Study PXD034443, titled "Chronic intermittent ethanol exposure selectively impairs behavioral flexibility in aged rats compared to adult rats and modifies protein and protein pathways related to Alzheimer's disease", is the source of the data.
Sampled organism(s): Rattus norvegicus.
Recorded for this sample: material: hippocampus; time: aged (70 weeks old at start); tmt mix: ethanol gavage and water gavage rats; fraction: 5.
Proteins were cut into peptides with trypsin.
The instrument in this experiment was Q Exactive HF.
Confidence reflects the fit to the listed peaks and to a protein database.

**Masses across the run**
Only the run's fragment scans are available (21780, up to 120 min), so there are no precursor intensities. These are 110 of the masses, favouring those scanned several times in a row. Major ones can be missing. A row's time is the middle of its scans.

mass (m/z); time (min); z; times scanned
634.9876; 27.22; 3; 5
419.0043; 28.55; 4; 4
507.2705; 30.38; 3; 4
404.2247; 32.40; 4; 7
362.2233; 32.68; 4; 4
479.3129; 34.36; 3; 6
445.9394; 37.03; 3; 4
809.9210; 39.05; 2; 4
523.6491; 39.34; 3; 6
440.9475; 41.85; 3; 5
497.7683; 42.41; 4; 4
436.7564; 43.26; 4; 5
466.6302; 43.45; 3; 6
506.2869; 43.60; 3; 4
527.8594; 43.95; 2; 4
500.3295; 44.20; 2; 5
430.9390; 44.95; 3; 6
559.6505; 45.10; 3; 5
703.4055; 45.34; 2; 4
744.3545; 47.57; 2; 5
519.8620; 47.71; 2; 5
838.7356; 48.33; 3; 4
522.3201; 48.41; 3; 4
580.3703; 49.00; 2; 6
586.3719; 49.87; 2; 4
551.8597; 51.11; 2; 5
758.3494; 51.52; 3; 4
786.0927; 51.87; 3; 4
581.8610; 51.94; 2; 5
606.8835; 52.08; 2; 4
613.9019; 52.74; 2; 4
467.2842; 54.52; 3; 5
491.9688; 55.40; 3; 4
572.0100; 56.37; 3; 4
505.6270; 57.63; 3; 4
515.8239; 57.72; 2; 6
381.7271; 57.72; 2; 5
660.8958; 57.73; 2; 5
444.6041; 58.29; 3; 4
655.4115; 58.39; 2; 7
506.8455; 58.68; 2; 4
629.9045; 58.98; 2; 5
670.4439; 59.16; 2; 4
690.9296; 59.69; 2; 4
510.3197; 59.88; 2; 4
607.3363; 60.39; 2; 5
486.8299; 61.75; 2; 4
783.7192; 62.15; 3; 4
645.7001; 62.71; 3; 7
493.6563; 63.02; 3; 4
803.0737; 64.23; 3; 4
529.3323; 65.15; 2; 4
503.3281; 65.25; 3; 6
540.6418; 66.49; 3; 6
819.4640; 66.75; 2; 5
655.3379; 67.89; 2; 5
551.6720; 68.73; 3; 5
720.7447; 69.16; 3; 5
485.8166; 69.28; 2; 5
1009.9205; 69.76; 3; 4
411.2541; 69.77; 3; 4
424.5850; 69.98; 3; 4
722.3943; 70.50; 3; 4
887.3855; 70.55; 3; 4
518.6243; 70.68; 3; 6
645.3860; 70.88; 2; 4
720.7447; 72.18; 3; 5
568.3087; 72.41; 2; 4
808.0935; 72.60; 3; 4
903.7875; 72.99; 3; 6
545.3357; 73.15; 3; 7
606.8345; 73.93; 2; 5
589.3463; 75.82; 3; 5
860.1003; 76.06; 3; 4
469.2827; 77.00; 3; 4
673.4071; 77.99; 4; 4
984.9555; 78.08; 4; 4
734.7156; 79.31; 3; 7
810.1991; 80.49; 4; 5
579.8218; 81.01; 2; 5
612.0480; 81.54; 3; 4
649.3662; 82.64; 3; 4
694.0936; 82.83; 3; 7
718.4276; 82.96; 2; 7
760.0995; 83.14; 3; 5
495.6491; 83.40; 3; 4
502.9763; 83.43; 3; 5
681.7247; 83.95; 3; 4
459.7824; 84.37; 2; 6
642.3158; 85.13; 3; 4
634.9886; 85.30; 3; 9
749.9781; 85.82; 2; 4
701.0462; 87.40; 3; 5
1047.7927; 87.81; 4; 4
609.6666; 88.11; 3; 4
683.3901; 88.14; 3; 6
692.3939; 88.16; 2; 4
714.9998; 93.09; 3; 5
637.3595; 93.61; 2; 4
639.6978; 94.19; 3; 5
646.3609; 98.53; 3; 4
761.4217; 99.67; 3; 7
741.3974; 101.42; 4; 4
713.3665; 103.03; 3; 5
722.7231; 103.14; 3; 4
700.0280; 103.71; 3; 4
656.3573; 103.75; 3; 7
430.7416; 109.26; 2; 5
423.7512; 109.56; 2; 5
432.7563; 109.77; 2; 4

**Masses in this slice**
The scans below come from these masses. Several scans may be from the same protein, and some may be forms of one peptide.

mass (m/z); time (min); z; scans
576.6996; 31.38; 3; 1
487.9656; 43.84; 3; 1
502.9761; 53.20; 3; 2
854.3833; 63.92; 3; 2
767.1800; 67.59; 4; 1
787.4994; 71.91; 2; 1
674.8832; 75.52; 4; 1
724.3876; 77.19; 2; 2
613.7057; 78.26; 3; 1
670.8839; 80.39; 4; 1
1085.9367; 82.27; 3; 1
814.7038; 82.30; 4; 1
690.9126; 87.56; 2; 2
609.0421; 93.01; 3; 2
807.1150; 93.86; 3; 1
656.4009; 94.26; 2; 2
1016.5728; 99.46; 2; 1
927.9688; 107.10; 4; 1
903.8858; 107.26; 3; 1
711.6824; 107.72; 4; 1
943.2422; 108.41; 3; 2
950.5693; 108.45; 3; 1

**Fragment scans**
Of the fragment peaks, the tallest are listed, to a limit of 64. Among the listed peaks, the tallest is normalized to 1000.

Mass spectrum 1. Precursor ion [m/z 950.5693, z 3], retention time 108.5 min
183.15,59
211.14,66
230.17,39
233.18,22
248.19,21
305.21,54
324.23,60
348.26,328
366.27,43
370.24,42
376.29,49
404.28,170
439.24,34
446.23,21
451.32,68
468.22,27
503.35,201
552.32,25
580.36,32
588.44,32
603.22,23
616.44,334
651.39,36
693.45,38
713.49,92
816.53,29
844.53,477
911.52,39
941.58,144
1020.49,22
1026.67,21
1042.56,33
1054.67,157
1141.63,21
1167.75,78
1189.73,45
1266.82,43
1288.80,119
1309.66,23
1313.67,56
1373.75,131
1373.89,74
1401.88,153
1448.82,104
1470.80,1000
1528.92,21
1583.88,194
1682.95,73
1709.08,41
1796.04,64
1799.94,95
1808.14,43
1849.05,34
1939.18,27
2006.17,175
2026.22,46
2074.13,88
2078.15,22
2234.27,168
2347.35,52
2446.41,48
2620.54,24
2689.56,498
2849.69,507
Candidate sequences: not identified

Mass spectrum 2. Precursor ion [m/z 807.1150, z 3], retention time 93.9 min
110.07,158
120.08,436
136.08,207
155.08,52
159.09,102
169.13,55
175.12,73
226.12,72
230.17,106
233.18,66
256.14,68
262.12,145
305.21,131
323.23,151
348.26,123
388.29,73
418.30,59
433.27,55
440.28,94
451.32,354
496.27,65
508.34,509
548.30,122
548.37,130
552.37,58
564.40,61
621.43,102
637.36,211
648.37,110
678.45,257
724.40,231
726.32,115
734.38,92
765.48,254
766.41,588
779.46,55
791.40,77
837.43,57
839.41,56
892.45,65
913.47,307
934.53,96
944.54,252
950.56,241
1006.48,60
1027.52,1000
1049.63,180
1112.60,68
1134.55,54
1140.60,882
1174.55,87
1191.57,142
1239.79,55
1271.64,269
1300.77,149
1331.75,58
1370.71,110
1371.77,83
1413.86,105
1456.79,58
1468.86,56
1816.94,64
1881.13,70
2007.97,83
Candidate sequences:
1) (tmtpro)-QGFEFNIMVVGQSGLGK(tmtpro)	near certain, 99%
Protein: Septin-9 (Septin9, Q9QZR6)
Annotation: 451.32 y1 +K(tmtpro) | 508.34 y2 +G | 621.43 y3 +L | 678.45 y4 +G | 765.48 y5 +S | 950.56 y7 +GQ | 1049.63 y8 +V | 433.27 b1 +(tmtpro)-Q | 637.36 b3 +GF | 766.41 b4 +E | 913.47 b5 +F | 1027.52 b6 +N | 1140.60 b7 +I | 1271.64 b8 +M | 1370.71 b9 +V | 1112.60 a7 | 262.12 internal FN | 120.08 Imm-F | 305.21 whole tag

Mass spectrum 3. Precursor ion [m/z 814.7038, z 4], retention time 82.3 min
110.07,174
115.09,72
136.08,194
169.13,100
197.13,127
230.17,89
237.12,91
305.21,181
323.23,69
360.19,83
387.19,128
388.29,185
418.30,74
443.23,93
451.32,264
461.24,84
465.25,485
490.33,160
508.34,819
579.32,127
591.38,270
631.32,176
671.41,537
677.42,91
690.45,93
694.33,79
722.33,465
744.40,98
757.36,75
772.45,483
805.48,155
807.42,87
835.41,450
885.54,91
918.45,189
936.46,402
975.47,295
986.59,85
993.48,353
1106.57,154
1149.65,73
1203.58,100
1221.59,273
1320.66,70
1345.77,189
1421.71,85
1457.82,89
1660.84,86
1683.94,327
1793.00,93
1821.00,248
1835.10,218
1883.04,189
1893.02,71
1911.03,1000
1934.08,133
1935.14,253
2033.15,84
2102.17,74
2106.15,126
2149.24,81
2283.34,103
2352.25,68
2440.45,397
Candidate sequences:
1) (tmtpro)-C(cam)PC(cam)LTGLDVTGK(tmtpro)PVYTLTYGK(tmtpro)	near certain, 99%
Protein: Disco-interacting protein 2 homolog B (Dip2b, A0ABK0M0J6)
Annotation: 451.32 y1 +K(tmtpro) | 508.34 y2 +G | 671.41 y3 +Y | 772.45 y4 +T | 885.54 y5 +L | 986.59 y6 +T | 1149.65 y7 +Y | 1345.77 y9 +PV | 1835.10 y11 +GK(tmtpro) | 465.25 b1 +(tmtpro)-C(cam) | 722.33 b3 +PC(cam) | 835.41 b4 +L | 936.46 b5 +T | 993.48 b6 +G | 1106.57 b7 +L | 1221.59 b8 +D | 1320.66 b9 +V | 1421.71 b10 +T | 1911.03 b12 +GK(tmtpro) | 490.33 y2-H2O | 918.45 b5-H2O | 975.47 b6-H2O | 1203.58 b8-H2O | 1893.02 b12-H2O | 694.33 a3 | 807.42 a4 | 1883.04 a12 | 169.13 internal PV-CO | 197.13 internal PV | 360.19 internal PVY | 387.19 internal TGLD | 461.24 internal PVYT | 591.38 internal TGK(tmtpro) | 690.45 internal VTGK(tmtpro) | 136.08 Imm-Y | 305.21 whole tag

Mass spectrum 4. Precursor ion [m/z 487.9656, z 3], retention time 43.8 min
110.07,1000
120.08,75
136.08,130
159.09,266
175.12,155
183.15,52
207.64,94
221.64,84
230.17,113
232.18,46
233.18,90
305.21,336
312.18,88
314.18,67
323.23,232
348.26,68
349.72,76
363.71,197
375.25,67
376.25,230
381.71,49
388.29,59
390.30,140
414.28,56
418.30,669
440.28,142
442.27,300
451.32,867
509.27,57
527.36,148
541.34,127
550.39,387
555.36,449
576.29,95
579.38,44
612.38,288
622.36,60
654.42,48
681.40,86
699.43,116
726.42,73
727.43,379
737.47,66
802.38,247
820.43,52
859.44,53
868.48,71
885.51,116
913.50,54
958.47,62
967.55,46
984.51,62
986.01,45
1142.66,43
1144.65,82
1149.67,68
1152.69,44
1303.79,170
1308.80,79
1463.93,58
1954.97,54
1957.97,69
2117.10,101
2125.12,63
Candidate sequences:
1) (tmtpro)-LHGNWVK(tmtpro)	near certain, 98%
Protein: Similar to GPI7 (Predicted) (Pigg, A6KPG3)
Annotation: 451.32 y1 +K(tmtpro) | 550.39 y2 +V | 418.30 b1 +(tmtpro)-L | 555.36 b2 +H | 612.38 b3 +G | 726.42 b4 +N | 363.71 b4^2 | 390.30 a1 | 527.36 a2 | 110.07 Imm-H | 159.09 Imm-W | 305.21 whole tag

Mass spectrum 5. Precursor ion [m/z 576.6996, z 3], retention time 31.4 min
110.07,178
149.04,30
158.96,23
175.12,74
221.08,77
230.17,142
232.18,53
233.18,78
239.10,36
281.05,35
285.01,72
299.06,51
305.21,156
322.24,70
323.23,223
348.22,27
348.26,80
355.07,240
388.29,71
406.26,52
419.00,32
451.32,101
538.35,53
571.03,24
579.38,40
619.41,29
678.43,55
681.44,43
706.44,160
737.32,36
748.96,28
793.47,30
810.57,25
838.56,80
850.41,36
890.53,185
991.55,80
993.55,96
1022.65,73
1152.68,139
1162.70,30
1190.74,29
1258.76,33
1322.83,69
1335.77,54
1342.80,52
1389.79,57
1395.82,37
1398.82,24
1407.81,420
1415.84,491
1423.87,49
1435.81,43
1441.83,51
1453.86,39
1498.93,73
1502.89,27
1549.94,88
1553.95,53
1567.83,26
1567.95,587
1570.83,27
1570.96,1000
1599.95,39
Candidate sequences:
1) (tmtpro)-TK(tmtpro)PSPASK(tmtpro)	very likely, 90%
Protein: Sideroflexin-5 (Sfxn5, Q8CFD0)
Annotation: 451.32 y1 +K(tmtpro) | 538.35 y2 +S | 706.44 y4 +PA | 793.47 y5 +S | 890.53 y6 +P | 1322.83 y7 +K(tmtpro) | 406.26 b1 +(tmtpro)-T | 838.56 b2 +K(tmtpro) | 1022.65 b4 +PS | 1190.74 b6 +PA | 810.57 a2 | 571.03 p-NH3^3 | 305.21 whole tag

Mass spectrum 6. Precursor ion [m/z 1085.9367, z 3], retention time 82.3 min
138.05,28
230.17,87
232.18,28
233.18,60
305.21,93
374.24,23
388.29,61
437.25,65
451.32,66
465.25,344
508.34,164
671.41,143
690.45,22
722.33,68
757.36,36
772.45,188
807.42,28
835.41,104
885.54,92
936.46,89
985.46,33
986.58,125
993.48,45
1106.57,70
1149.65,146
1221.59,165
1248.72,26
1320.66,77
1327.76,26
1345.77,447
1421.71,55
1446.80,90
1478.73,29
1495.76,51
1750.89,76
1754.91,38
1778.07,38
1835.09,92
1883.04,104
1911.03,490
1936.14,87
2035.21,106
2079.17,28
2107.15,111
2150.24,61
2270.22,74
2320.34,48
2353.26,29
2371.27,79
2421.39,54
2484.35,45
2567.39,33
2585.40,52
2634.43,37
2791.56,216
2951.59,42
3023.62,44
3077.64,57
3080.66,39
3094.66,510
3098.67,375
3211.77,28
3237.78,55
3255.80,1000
The same neutral mass as scan 3, in a different charge state and at about the same time. Recurring here: that scan's y2, y3, y4, y5, y6, y7, y9 and y11.
Candidate sequences:
1) (tmtpro)-C(cam)PC(cam)LTGLDVTGK(tmtpro)PVYTLTYGK(tmtpro)	near certain, 99%
Protein: Disco-interacting protein 2 homolog B (Dip2b, A0ABK0M0J6)
Annotation: 451.32 y1 +K(tmtpro) | 508.34 y2 +G | 671.41 y3 +Y | 772.45 y4 +T | 885.54 y5 +L | 986.58 y6 +T | 1149.65 y7 +Y | 1248.72 y8 +V | 1345.77 y9 +P | 1778.07 y10 +K(tmtpro) | 1835.09 y11 +G | 1936.14 y12 +T | 2035.21 y13 +V | 2150.24 y14 +D | 2320.34 y16 +GL | 2421.39 y17 +T | 2791.56 y20 +PC(cam)L | 465.25 b1 +(tmtpro)-C(cam) | 722.33 b3 +PC(cam) | 835.41 b4 +L | 936.46 b5 +T | 993.48 b6 +G | 1106.57 b7 +L | 1221.59 b8 +D | 1320.66 b9 +V | 1421.71 b10 +T | 1478.73 b11 +G | 1911.03 b12 +K(tmtpro) | 2107.15 b14 +PV | 2270.22 b15 +Y | 2371.27 b16 +T | 2484.35 b17 +L | 2585.40 b18 +T | 1327.76 y9-H2O | 2353.26 b16-H2O | 2567.39 b18-H2O | 437.25 a1 | 807.42 a4 | 1883.04 a12 | 2079.17 a14 | 3255.80 p | 690.45 internal VTGK(tmtpro) | 305.21 whole tag

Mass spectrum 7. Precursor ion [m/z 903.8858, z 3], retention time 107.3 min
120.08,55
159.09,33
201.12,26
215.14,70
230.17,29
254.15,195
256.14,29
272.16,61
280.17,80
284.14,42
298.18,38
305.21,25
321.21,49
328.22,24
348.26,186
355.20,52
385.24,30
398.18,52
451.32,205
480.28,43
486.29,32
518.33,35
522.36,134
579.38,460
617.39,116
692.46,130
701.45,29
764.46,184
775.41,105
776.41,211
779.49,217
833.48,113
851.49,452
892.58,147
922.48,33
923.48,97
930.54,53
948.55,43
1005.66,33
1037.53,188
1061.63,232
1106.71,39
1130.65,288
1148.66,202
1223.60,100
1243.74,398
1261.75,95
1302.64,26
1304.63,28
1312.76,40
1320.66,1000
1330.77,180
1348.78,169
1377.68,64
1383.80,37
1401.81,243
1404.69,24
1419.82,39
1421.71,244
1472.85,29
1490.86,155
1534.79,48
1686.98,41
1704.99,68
Candidate sequences:
1) (tmtpro)-NVVFSPLSISAALTILSLGAK(tmtpro)	near certain, 99%
Protein: Serine protease inhibitor A3L (Serpina3l, P05544)
Annotation: 451.32 y1 +K(tmtpro) | 522.36 y2 +A | 579.38 y3 +G | 692.46 y4 +L | 779.49 y5 +S | 892.58 y6 +L | 1005.66 y7 +I | 1106.71 y8 +T | 518.33 b2 +(tmtpro)-NV | 617.39 b3 +V | 764.46 b4 +F | 851.49 b5 +S | 948.55 b6 +P | 1061.63 b7 +L | 1148.66 b8 +S | 1261.75 b9 +I | 1348.78 b10 +S | 1419.82 b11 +A | 1490.86 b12 +A | 1704.99 b14 +LT | 833.48 b5-H2O | 930.54 b6-H2O | 1130.65 b8-H2O | 1243.74 b9-H2O | 1330.77 b10-H2O | 1401.81 b11-H2O | 1472.85 b12-H2O | 1686.98 b14-H2O | 201.12 internal LS | 215.14 internal LT | 254.15 internal ISA-H2O | 272.16 internal ISA | 280.17 internal SPL-H2O | 298.18 internal SPL | 328.22 internal LTI | 120.08 Imm-F | 305.21 whole tag

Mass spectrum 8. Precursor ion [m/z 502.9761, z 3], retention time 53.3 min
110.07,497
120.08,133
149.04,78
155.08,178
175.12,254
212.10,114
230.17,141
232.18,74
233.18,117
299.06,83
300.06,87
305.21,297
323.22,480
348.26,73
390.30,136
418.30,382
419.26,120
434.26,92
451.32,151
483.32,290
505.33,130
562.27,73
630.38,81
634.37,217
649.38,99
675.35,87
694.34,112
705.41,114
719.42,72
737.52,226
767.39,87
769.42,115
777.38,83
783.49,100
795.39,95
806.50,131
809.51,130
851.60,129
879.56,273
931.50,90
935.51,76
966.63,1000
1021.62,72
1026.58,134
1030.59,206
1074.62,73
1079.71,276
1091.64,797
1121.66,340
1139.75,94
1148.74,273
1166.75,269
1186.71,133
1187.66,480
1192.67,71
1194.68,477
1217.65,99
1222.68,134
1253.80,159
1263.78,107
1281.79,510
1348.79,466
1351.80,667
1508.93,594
Candidate sequences: unassigned

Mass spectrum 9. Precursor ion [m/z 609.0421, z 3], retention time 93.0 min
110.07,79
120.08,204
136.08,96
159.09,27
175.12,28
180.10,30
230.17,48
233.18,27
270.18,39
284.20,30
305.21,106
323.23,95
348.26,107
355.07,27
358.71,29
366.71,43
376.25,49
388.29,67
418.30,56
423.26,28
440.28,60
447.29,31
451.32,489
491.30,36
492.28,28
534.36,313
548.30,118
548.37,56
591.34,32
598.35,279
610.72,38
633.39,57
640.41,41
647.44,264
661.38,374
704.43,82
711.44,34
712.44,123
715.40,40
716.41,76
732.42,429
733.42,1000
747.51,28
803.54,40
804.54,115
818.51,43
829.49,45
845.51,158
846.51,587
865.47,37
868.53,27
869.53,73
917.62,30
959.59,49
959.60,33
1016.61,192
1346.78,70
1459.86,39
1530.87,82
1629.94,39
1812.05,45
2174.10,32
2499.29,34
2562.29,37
Candidate sequences:
1) (tmtpro)-ADGLAIIGVLM(ox)K(tmtpro)	near certain, 99%
Protein: Carbonic anhydrase 1 (Ca1, B0BNN3)
Annotation: 451.32 y1 +K(tmtpro) | 598.35 y2 +M(ox) | 711.44 y3 +L | 376.25 b1 +(tmtpro)-A | 548.30 b3 +DG | 661.38 b4 +L | 732.42 b5 +A | 845.51 b6 +I | 534.36 y2-CH4SO | 647.44 y3-CH4SO | 348.26 a1 | 633.39 a4 | 704.43 a5 | 270.18 internal IGV | 284.20 internal IIG | 305.21 whole tag

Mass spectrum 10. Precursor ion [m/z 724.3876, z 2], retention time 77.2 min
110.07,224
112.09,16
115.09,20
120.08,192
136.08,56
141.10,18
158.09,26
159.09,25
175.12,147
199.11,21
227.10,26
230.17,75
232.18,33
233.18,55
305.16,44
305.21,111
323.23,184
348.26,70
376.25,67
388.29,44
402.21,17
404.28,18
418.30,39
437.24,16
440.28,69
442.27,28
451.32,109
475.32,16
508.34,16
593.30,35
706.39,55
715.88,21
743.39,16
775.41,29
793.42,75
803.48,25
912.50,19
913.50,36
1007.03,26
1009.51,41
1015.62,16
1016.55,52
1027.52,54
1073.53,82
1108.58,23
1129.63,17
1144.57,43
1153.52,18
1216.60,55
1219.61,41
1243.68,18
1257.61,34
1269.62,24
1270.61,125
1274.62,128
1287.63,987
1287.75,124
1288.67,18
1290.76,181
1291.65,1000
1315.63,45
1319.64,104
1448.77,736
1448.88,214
Candidate sequences:
1) (tmtpro)-AC(cam)GLSFSVFR	very likely, 90%
Protein: E3 ubiquitin-protein ligase RNF34 (Rnf34, Q6AYH3)
Annotation: 175.12 y1 +R | 912.50 y8 | 376.25 b1 +(tmtpro)-A | 593.30 b3 +C(cam)G | 706.39 b4 +L | 793.42 b5 +S | 1027.52 b7 +FS | 158.09 y1-NH3 | 305.16 y2-NH3 | 775.41 b5-H2O | 1009.51 b7-H2O | 1108.58 b8-H2O | 348.26 a1 | 715.88 p-NH3^2 | 112.09 Imm-R-NH3 | 120.08 Imm-F | 305.21 whole tag

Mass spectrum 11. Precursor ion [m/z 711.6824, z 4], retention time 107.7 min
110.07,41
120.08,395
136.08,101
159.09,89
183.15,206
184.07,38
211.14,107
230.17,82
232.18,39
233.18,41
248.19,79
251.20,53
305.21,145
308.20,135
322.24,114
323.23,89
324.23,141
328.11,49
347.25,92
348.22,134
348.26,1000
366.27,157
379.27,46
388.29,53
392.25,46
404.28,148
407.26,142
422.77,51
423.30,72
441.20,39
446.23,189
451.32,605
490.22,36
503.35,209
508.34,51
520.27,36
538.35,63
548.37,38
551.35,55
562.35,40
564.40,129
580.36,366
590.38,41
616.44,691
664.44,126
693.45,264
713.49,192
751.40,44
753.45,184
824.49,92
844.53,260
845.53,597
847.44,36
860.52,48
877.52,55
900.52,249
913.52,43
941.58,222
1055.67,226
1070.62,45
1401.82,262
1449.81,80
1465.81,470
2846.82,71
Candidate sequences:
1) (tmtpro)-VVLPMPILVLPPIVM(ox)SMLEK(tmtpro)	very likely, 95%
Protein: Sideroflexin-5 (Sfxn5, Q8CFD0)
Annotation: 451.32 y1 +K(tmtpro) | 580.36 y2 +E | 693.45 y3 +L | 824.49 y4 +M | 404.28 b1 +(tmtpro)-V | 503.35 b2 +V | 616.44 b3 +L | 713.49 b4 +P | 844.53 b5 +M | 941.58 b6 +P | 562.35 y2-H2O | 308.20 internal LPP | 324.23 internal PIL | 407.26 internal VLPP | 423.30 internal PILV | 305.21 whole tag

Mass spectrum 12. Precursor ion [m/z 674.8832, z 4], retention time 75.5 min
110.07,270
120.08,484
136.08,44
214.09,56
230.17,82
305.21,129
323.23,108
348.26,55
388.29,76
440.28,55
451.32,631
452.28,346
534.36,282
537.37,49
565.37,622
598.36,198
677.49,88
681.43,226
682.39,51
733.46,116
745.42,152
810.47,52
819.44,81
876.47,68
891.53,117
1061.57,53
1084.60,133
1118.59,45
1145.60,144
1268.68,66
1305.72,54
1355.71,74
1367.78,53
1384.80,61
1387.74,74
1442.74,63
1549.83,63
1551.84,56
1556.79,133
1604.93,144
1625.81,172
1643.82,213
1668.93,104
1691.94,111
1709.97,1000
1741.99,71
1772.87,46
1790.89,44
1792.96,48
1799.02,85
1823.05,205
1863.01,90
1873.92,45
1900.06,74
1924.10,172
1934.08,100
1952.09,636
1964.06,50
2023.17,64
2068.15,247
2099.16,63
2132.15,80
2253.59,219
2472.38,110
Candidate sequences:
1) (tmtpro)-FIPATGHSLRPLDIEFM(ox)K(tmtpro)	near certain, 99%
Protein: Septin-9 (Septin9, Q9QZR6)
Annotation: 451.32 y1 +K(tmtpro) | 598.36 y2 +M(ox) | 745.42 y3 +F | 1668.93 y11 | 1863.01 y13 +GH | 1964.06 y14 +T | 2132.15 y16 +PA | 452.28 b1 +(tmtpro)-F | 565.37 b2 +I | 733.46 b4 +PA | 891.53 b6 +TG | 1384.80 b10 | 1709.97 b13 +PLD | 1823.05 b14 +I | 1952.09 b15 +E | 2099.16 b16 +F | 534.36 y2-CH4SO | 681.43 y3-CH4SO | 810.47 y4-CH4SO | 1604.93 y11-CH4SO | 1741.99 y12-CH4SO | 1799.02 y13-CH4SO | 1900.06 y14-CH4SO | 2068.15 y16-CH4SO | 1367.78 b10-NH3 | 1691.94 b13-H2O | 1934.08 b15-H2O | 537.37 a2 | 1924.10 a15 | 110.07 Imm-H | 120.08 Imm-F | 305.21 whole tag

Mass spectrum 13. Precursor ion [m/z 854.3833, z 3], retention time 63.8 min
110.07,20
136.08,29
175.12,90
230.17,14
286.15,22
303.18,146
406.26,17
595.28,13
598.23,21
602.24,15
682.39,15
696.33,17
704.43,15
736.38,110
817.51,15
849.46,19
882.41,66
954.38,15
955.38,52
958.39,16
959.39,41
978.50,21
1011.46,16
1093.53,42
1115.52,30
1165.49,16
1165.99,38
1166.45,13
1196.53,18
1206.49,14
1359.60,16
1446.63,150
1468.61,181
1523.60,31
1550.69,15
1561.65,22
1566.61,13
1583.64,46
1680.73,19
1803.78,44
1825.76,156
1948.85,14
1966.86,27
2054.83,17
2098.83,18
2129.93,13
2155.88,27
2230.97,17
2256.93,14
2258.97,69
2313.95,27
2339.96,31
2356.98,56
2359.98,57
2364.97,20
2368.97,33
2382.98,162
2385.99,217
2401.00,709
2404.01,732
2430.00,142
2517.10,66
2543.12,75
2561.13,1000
Candidate sequences:
1) (tmtpro)-TTNDLEDSYGQEWTYEQR with a sodium ion in place of a proton (+21.982 Da); the site is not settled	very likely, 90%
Protein: Sodium/potassium-transporting ATPase subunit alpha-2 (Atp1a2, P06686)
Annotation: 175.12 y1 +R | 303.18 y2 +Q | 595.28 y4 +YE | 696.33 y5 +T | 882.41 y6 +W | 1011.46 y7 +E | 1196.53 y9 +GQ | 1359.60 y10 +Y | 1446.63 y11 +S | 1583.64 y12 +D(na) | 1825.76 y14 +LE | 2054.83 y16 +ND | 2155.88 y17 +T | 406.26 b1 +(tmtpro)-T | 736.38 b4 +TND | 849.46 b5 +L | 978.50 b6 +E | 1115.52 b7 +D(na) | 1550.69 b11 | 1966.86 b14 +EWT | 2129.93 b15 +Y | 2258.97 b16 +E | 286.15 y2-NH3 | 1566.61 y12-NH3 | 1948.85 b14-H2O | 2230.97 a16 | 2561.13 p | 136.08 Imm-Y

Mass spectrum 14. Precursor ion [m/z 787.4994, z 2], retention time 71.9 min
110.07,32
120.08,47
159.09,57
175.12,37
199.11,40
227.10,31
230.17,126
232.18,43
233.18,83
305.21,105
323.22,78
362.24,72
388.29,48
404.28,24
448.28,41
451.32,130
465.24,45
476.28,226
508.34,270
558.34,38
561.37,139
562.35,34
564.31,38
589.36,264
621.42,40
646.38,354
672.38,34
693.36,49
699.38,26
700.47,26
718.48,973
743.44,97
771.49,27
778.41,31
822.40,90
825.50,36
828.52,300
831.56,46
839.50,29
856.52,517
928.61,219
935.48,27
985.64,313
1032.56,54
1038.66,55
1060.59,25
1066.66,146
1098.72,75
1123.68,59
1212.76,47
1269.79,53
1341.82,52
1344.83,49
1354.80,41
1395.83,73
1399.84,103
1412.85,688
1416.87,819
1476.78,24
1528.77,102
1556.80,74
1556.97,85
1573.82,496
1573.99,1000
Candidate sequences:
1) (tmtpro)-GNLGPLPLGK(tmtpro)	near certain, 99%
Protein: Triple functional domain protein (Trio, F1M0Z1)
Annotation: 451.32 y1 +K(tmtpro) | 508.34 y2 +G | 621.42 y3 +L | 718.48 y4 +P | 831.56 y5 +L | 928.61 y6 +P | 985.64 y7 +G | 1098.72 y8 +L | 1212.76 y9 +N | 362.24 b1 +(tmtpro)-G | 476.28 b2 +N | 589.36 b3 +L | 646.38 b4 +G | 743.44 b5 +P | 856.52 b6 +L | 1066.66 b8 +PL | 1123.68 b9 +G | 700.47 y4-H2O | 839.50 b6-NH3 | 448.28 a2 | 561.37 a3 | 828.52 a6 | 1038.66 a8 | 1573.99 p | 305.21 whole tag

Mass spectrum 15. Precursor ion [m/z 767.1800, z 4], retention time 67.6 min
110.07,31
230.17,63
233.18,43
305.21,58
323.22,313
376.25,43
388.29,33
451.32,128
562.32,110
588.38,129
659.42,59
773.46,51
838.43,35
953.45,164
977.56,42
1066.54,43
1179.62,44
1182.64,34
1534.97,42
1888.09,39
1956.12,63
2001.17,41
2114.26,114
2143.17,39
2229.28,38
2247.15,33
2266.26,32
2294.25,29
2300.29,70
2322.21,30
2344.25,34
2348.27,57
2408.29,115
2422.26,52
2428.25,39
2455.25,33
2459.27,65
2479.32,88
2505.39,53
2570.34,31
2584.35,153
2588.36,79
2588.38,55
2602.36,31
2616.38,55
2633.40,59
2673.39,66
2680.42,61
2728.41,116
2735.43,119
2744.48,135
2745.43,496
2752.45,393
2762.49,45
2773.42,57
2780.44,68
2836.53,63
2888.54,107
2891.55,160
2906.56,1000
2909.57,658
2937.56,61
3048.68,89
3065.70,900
Candidate sequences: unassigned

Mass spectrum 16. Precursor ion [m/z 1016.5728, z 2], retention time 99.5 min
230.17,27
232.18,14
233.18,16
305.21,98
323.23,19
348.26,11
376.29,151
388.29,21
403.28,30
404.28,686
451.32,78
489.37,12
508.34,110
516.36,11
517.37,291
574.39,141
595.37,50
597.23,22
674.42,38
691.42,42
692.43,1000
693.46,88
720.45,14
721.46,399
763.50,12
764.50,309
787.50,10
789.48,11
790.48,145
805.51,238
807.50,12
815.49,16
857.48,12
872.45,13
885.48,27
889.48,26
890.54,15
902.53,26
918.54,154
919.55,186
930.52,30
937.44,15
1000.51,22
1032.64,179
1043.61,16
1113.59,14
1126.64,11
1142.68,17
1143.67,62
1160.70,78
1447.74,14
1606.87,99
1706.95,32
Candidate sequences:
1) (tmtpro)-VLGFC(triox)QLNLPSGK(tmtpro)	very likely, 90%
Protein: Sodium/potassium-transporting ATPase subunit alpha-2 (Atp1a2, P06686)
Annotation: 451.32 y1 +K(tmtpro) | 508.34 y2 +G | 595.37 y3 +S | 692.43 y4 +P | 805.51 y5 +L | 919.55 y6 +N | 1032.64 y7 +L | 1160.70 y8 +Q | 404.28 b1 +(tmtpro)-V | 517.37 b2 +L | 574.39 b3 +G | 721.46 b4 +F | 872.45 b5 +C(triox) | 1000.51 b6 +Q | 1113.59 b7 +L | 674.42 y4-H2O | 787.50 y5-H2O | 902.53 y6-NH3 | 1142.68 y8-H2O | 1143.67 y8-NH3 | 376.29 a1 | 489.37 a2 | 693.46 a4 | 305.21 whole tag

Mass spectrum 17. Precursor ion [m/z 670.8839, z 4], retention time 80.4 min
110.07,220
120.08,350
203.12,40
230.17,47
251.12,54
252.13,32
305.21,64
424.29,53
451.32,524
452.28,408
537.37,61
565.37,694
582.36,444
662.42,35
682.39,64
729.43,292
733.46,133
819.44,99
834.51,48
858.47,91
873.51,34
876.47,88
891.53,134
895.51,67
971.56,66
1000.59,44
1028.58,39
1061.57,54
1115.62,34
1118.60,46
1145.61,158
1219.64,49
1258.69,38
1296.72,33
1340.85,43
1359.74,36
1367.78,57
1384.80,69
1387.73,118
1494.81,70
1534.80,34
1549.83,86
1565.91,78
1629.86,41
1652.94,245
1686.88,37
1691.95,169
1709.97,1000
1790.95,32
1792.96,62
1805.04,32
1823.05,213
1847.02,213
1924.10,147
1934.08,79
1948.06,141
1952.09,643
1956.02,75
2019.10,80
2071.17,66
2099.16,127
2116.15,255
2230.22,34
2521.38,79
Against scan 12, the neutral mass is about 16.00 Da lighter. Shared peaks include that scan's b4, b6, b10, b13, b14, b15, b16 and y1. Shifted by that mass: scan 12's y2 to 582.36, y3 to 729.43, y11 to 1652.94, y13 to 1847.02, y14 to 1948.06.
Candidate sequences:
1) (tmtpro)-FIPATGHSLRPLDIEFMK(tmtpro)	near certain, 99%
Protein: Septin-9 (Septin9, Q9QZR6)
Annotation: 451.32 y1 +K(tmtpro) | 582.36 y2 +M | 729.43 y3 +F | 858.47 y4 +E | 971.56 y5 +I | 1296.72 y8 +PLD | 1565.91 y10 +LR | 1652.94 y11 +S | 895.51 y12^2 +H | 1847.02 y13 +G | 1948.06 y14 +T | 2019.10 y15 +A | 2116.15 y16 +P | 452.28 b1 +(tmtpro)-F | 565.37 b2 +I | 662.42 b3 +P | 733.46 b4 +A | 834.51 b5 +T | 891.53 b6 +G | 1028.58 b7 +H | 1115.62 b8 +S | 1384.80 b10 +LR | 1709.97 b13 +PLD | 1823.05 b14 +I | 1952.09 b15 +E | 2099.16 b16 +F | 873.51 b6-H2O | 1367.78 b10-NH3 | 1691.95 b13-H2O | 1805.04 b14-H2O | 1934.08 b15-H2O | 424.29 a1 | 537.37 a2 | 1000.59 a7 | 1924.10 a15 | 2071.17 a16 | 110.07 Imm-H | 120.08 Imm-F | 305.21 whole tag

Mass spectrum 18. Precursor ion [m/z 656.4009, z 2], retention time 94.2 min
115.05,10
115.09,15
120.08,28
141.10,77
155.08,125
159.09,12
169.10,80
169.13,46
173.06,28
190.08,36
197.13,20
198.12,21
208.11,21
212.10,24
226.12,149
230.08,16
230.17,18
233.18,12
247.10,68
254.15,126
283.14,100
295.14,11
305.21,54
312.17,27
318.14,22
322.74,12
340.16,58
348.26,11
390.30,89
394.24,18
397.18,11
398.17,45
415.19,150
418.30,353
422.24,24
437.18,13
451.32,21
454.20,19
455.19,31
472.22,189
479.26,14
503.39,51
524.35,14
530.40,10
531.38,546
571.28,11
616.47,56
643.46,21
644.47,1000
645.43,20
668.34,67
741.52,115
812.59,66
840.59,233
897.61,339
Candidate sequences:
1) (tmtpro)-LILPVGPAGGN	near certain, 99%
Protein: Protein-L-isoaspartate(D-aspartate) O-methyltransferase (Pcmt1, P22062)
Annotation: 190.08 y2 +GN | 247.10 y3 +G | 318.14 y4 +A | 415.19 y5 +P | 472.22 y6 +G | 571.28 y7 +V | 668.34 y8 +P | 418.30 b1 +(tmtpro)-L | 531.38 b2 +I | 644.47 b3 +L | 741.52 b4 +P | 840.59 b5 +V | 897.61 b6 +G | 115.05 y1-H2O | 173.06 y2-NH3 | 230.08 y3-NH3 | 398.17 y5-NH3 | 455.19 y6-NH3 | 390.30 a1 | 503.39 a2 | 616.47 a3 | 812.59 a5 | 141.10 internal PA-CO | 155.08 internal GP | 169.10 internal PA | 169.13 internal PV-CO | 197.13 internal PV | 226.12 internal GPA | 254.15 internal PVG | 283.14 internal GPAG | 422.24 internal PVGPA | 479.26 internal PVGPAG | 305.21 whole tag

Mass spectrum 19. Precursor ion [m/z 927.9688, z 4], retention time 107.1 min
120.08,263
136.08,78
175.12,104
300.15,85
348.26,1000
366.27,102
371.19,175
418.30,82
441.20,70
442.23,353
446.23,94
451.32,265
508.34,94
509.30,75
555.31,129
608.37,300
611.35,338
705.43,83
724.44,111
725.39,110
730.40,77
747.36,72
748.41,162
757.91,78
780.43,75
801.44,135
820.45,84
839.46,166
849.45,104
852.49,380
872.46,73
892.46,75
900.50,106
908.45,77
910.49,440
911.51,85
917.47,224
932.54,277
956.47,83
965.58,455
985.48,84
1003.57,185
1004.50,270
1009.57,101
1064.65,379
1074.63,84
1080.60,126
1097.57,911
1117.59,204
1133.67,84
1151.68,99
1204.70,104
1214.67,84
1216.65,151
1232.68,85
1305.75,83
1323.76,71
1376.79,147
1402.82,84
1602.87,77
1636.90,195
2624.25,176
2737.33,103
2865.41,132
Candidate sequences:
1) (tmtpro)-QDLSAIAQTLQEWC(cam)VGC(cam)EVVLSGIEEQVSR	very likely, 90%
Protein: COP9 signalosome subunit 7A (Cops7a, G3V8Z9)
Annotation: 175.12 y1 +R | 747.36 y6 | 917.47 y8 +GI | 1004.50 y9 +S | 1117.59 y10 +L | 1216.65 y11 +V | 748.41 b4 | 932.54 b6 +AI | 1003.57 b7 +A | 1232.68 b9 +QT | 1602.87 b12 +LQE | 730.40 b4-H2O | 801.44 b5-H2O | 1214.67 b9-H2O

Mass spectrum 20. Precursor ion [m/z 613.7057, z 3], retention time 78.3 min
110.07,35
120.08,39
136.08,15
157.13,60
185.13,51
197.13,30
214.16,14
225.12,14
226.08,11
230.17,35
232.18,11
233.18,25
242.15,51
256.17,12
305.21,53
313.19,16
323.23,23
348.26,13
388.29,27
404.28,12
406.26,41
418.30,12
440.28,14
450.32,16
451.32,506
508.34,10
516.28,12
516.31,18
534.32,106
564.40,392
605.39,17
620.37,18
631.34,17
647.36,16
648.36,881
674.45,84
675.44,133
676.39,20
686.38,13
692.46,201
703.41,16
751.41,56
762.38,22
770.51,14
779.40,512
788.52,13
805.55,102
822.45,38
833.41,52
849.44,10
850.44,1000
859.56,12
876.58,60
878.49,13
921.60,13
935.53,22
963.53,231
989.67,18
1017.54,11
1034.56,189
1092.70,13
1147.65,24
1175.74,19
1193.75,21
Candidate sequences:
1) (tmtpro)-TQNMALALQLK(tmtpro)	near certain, 99%
Protein: Lysosomal-trafficking regulator (Lyst, A0A8I6B436)
Annotation: 451.32 y1 +K(tmtpro) | 564.40 y2 +L | 692.46 y3 +Q | 805.55 y4 +L | 876.58 y5 +A | 989.67 y6 +L | 406.26 b1 +(tmtpro)-T | 534.32 b2 +Q | 648.36 b3 +N | 779.40 b4 +M | 850.44 b5 +A | 963.53 b6 +L | 1034.56 b7 +A | 1147.65 b8 +L | 674.45 y3-H2O | 675.44 y3-NH3 | 788.52 y4-NH3 | 859.56 y5-NH3 | 516.31 b2-H2O | 631.34 b3-NH3 | 762.38 b4-NH3 | 833.41 b5-NH3 | 1017.54 b7-NH3 | 620.37 a3 | 751.41 a4 | 822.45 a5 | 935.53 a6 | 157.13 internal AL-CO | 185.13 internal AL | 214.16 internal LQ-CO | 242.15 internal LQ | 256.17 internal ALA | 313.19 internal ALQ | 305.21 whole tag

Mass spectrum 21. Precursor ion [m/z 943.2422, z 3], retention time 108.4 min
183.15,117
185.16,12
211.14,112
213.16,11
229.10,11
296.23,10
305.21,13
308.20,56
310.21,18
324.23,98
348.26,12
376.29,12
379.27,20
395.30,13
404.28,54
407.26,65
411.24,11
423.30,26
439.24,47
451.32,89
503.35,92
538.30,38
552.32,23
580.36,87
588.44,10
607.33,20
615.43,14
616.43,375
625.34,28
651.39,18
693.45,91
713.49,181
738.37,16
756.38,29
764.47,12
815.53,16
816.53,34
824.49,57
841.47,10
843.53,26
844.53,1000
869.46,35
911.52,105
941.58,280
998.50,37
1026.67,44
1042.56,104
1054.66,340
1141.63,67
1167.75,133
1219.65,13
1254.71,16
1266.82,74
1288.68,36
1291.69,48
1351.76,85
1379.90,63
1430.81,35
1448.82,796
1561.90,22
Compared with scan 11, this peptide measures about 16.00 Da lighter. Recurring here: scan 11's b3, b4, b5, b6, y1, y2, y3 and y4.
Candidate sequences:
1) (tmtpro)-VVLPMPILVLPPIVMSMLEK(tmtpro)	near certain, 99%
Protein: Sideroflexin-5 (Sfxn5, Q8CFD0)
Annotation: 451.32 y1 +K(tmtpro) | 580.36 y2 +E | 693.45 y3 +L | 824.49 y4 +M | 911.52 y5 +S | 1042.56 y6 +M | 1141.63 y7 +V | 1254.71 y8 +I | 1351.76 y9 +P | 1448.82 y10 +P | 1561.90 y11 +L | 404.28 b1 +(tmtpro)-V | 503.35 b2 +V | 616.43 b3 +L | 713.49 b4 +P | 844.53 b5 +M | 941.58 b6 +P | 1054.66 b7 +I | 1167.75 b8 +L | 1266.82 b9 +V | 1379.90 b10 +L | 1430.81 y10-H2O | 376.29 a1 | 588.44 a3 | 816.53 a5 | 1026.67 a7 | 183.15 internal LP-CO | 185.16 internal VL-CO | 211.14 internal LP | 213.16 internal VL | 229.10 internal PM | 308.20 internal LPP | 310.21 internal VLP | 324.23 internal PIL | 407.26 internal VLPP | 423.30 internal PILV | 439.24 internal LPMP | 538.30 internal PPIVM | 552.32 internal PMPIL | 625.34 internal PPIVMS | 651.39 internal PMPILV | 305.21 whole tag

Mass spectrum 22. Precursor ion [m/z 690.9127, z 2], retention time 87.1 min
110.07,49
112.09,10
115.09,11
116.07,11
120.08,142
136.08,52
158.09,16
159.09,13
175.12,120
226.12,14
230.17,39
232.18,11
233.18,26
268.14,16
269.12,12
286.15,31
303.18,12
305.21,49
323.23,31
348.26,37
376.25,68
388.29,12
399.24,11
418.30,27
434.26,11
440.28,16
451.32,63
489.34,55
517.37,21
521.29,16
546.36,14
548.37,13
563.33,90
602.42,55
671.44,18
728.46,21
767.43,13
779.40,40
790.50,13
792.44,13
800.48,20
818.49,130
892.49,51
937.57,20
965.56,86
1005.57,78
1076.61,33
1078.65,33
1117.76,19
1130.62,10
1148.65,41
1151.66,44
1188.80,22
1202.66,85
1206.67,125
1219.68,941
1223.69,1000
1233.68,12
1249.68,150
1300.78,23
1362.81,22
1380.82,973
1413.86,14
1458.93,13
Candidate sequences:
1) (tmtpro)-ALLSEFLQR	near certain, 99%
Protein: Cytochrome b5 reductase 4 (Cyb5r4, Q68EJ0)
Annotation: 175.12 y1 +R | 303.18 y2 +Q | 563.33 y4 +FL | 779.40 y6 +SE | 892.49 y7 +L | 1005.57 y8 +L | 376.25 b1 +(tmtpro)-A | 489.34 b2 +L | 602.42 b3 +L | 818.49 b5 +SE | 965.56 b6 +F | 1078.65 b7 +L | 158.09 y1-NH3 | 286.15 y2-NH3 | 399.24 y3-NH3 | 671.44 b4-H2O | 800.48 b5-H2O | 348.26 a1 | 790.50 a5 | 937.57 a6 | 1380.82 p | 112.09 Imm-R-NH3 | 120.08 Imm-F | 305.21 whole tag

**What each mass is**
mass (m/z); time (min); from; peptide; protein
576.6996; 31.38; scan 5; (tmtpro)-TK(tmtpro)PSPASK(tmtpro); Sfxn5
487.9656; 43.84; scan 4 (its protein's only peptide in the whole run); (tmtpro)-LHGNWVK(tmtpro); Pigg (rests on one peptide)
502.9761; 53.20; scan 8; unknown; -
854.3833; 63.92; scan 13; (tmtpro)-TTNDLEDSYGQEWTYEQR with a sodium ion in place of a proton (+21.982 Da); the site is not settled; Atp1a2
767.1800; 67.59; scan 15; unknown; -
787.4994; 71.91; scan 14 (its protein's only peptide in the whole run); (tmtpro)-GNLGPLPLGK(tmtpro); Trio (rests on one peptide)
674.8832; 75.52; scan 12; (tmtpro)-FIPATGHSLRPLDIEFM(ox)K(tmtpro); Septin9
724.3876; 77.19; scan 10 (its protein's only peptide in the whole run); (tmtpro)-AC(cam)GLSFSVFR; Rnf34 (rests on one peptide)
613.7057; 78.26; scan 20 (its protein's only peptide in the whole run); (tmtpro)-TQNMALALQLK(tmtpro); Lyst (rests on one peptide)
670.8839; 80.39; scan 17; (tmtpro)-FIPATGHSLRPLDIEFMK(tmtpro); Septin9
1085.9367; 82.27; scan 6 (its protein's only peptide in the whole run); (tmtpro)-C(cam)PC(cam)LTGLDVTGK(tmtpro)PVYTLTYGK(tmtpro); Dip2b (rests on one peptide)
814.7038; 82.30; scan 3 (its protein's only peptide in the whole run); (tmtpro)-C(cam)PC(cam)LTGLDVTGK(tmtpro)PVYTLTYGK(tmtpro); Dip2b (rests on one peptide)
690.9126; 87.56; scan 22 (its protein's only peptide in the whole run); (tmtpro)-ALLSEFLQR; Cyb5r4 (rests on one peptide)
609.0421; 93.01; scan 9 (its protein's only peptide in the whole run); (tmtpro)-ADGLAIIGVLM(ox)K(tmtpro); Ca1 (rests on one peptide)
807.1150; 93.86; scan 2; (tmtpro)-QGFEFNIMVVGQSGLGK(tmtpro); Septin9
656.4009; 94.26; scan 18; (tmtpro)-LILPVGPAGGN; Pcmt1
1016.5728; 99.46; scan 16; (tmtpro)-VLGFC(triox)QLNLPSGK(tmtpro); Atp1a2
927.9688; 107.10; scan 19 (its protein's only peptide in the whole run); (tmtpro)-QDLSAIAQTLQEWC(cam)VGC(cam)EVVLSGIEEQVSR; Cops7a (rests on one peptide)
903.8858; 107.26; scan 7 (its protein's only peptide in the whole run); (tmtpro)-NVVFSPLSISAALTILSLGAK(tmtpro); Serpina3l (rests on one peptide)
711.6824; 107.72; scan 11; (tmtpro)-VVLPMPILVLPPIVM(ox)SMLEK(tmtpro); Sfxn5
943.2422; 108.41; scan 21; (tmtpro)-VVLPMPILVLPPIVMSMLEK(tmtpro); Sfxn5
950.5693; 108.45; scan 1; unknown; -

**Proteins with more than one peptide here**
- Scans 2, 12 and 17: 2 peptides of Septin-9 (Septin9, Q9QZR6). These scans cover residues 275-291 and 394-411 of its 564 residues.
- Scans 5, 11 and 21: 2 peptides of Sideroflexin-5 (Sfxn5, Q8CFD0). These scans cover residues 157-164 and 259-278 of its 342 residues.
- Scans 13 and 16: 2 peptides of Sodium/potassium-transporting ATPase subunit alpha-2 (Atp1a2, P06686). These scans cover residues 549-561 and 891-908 of its 1020 residues.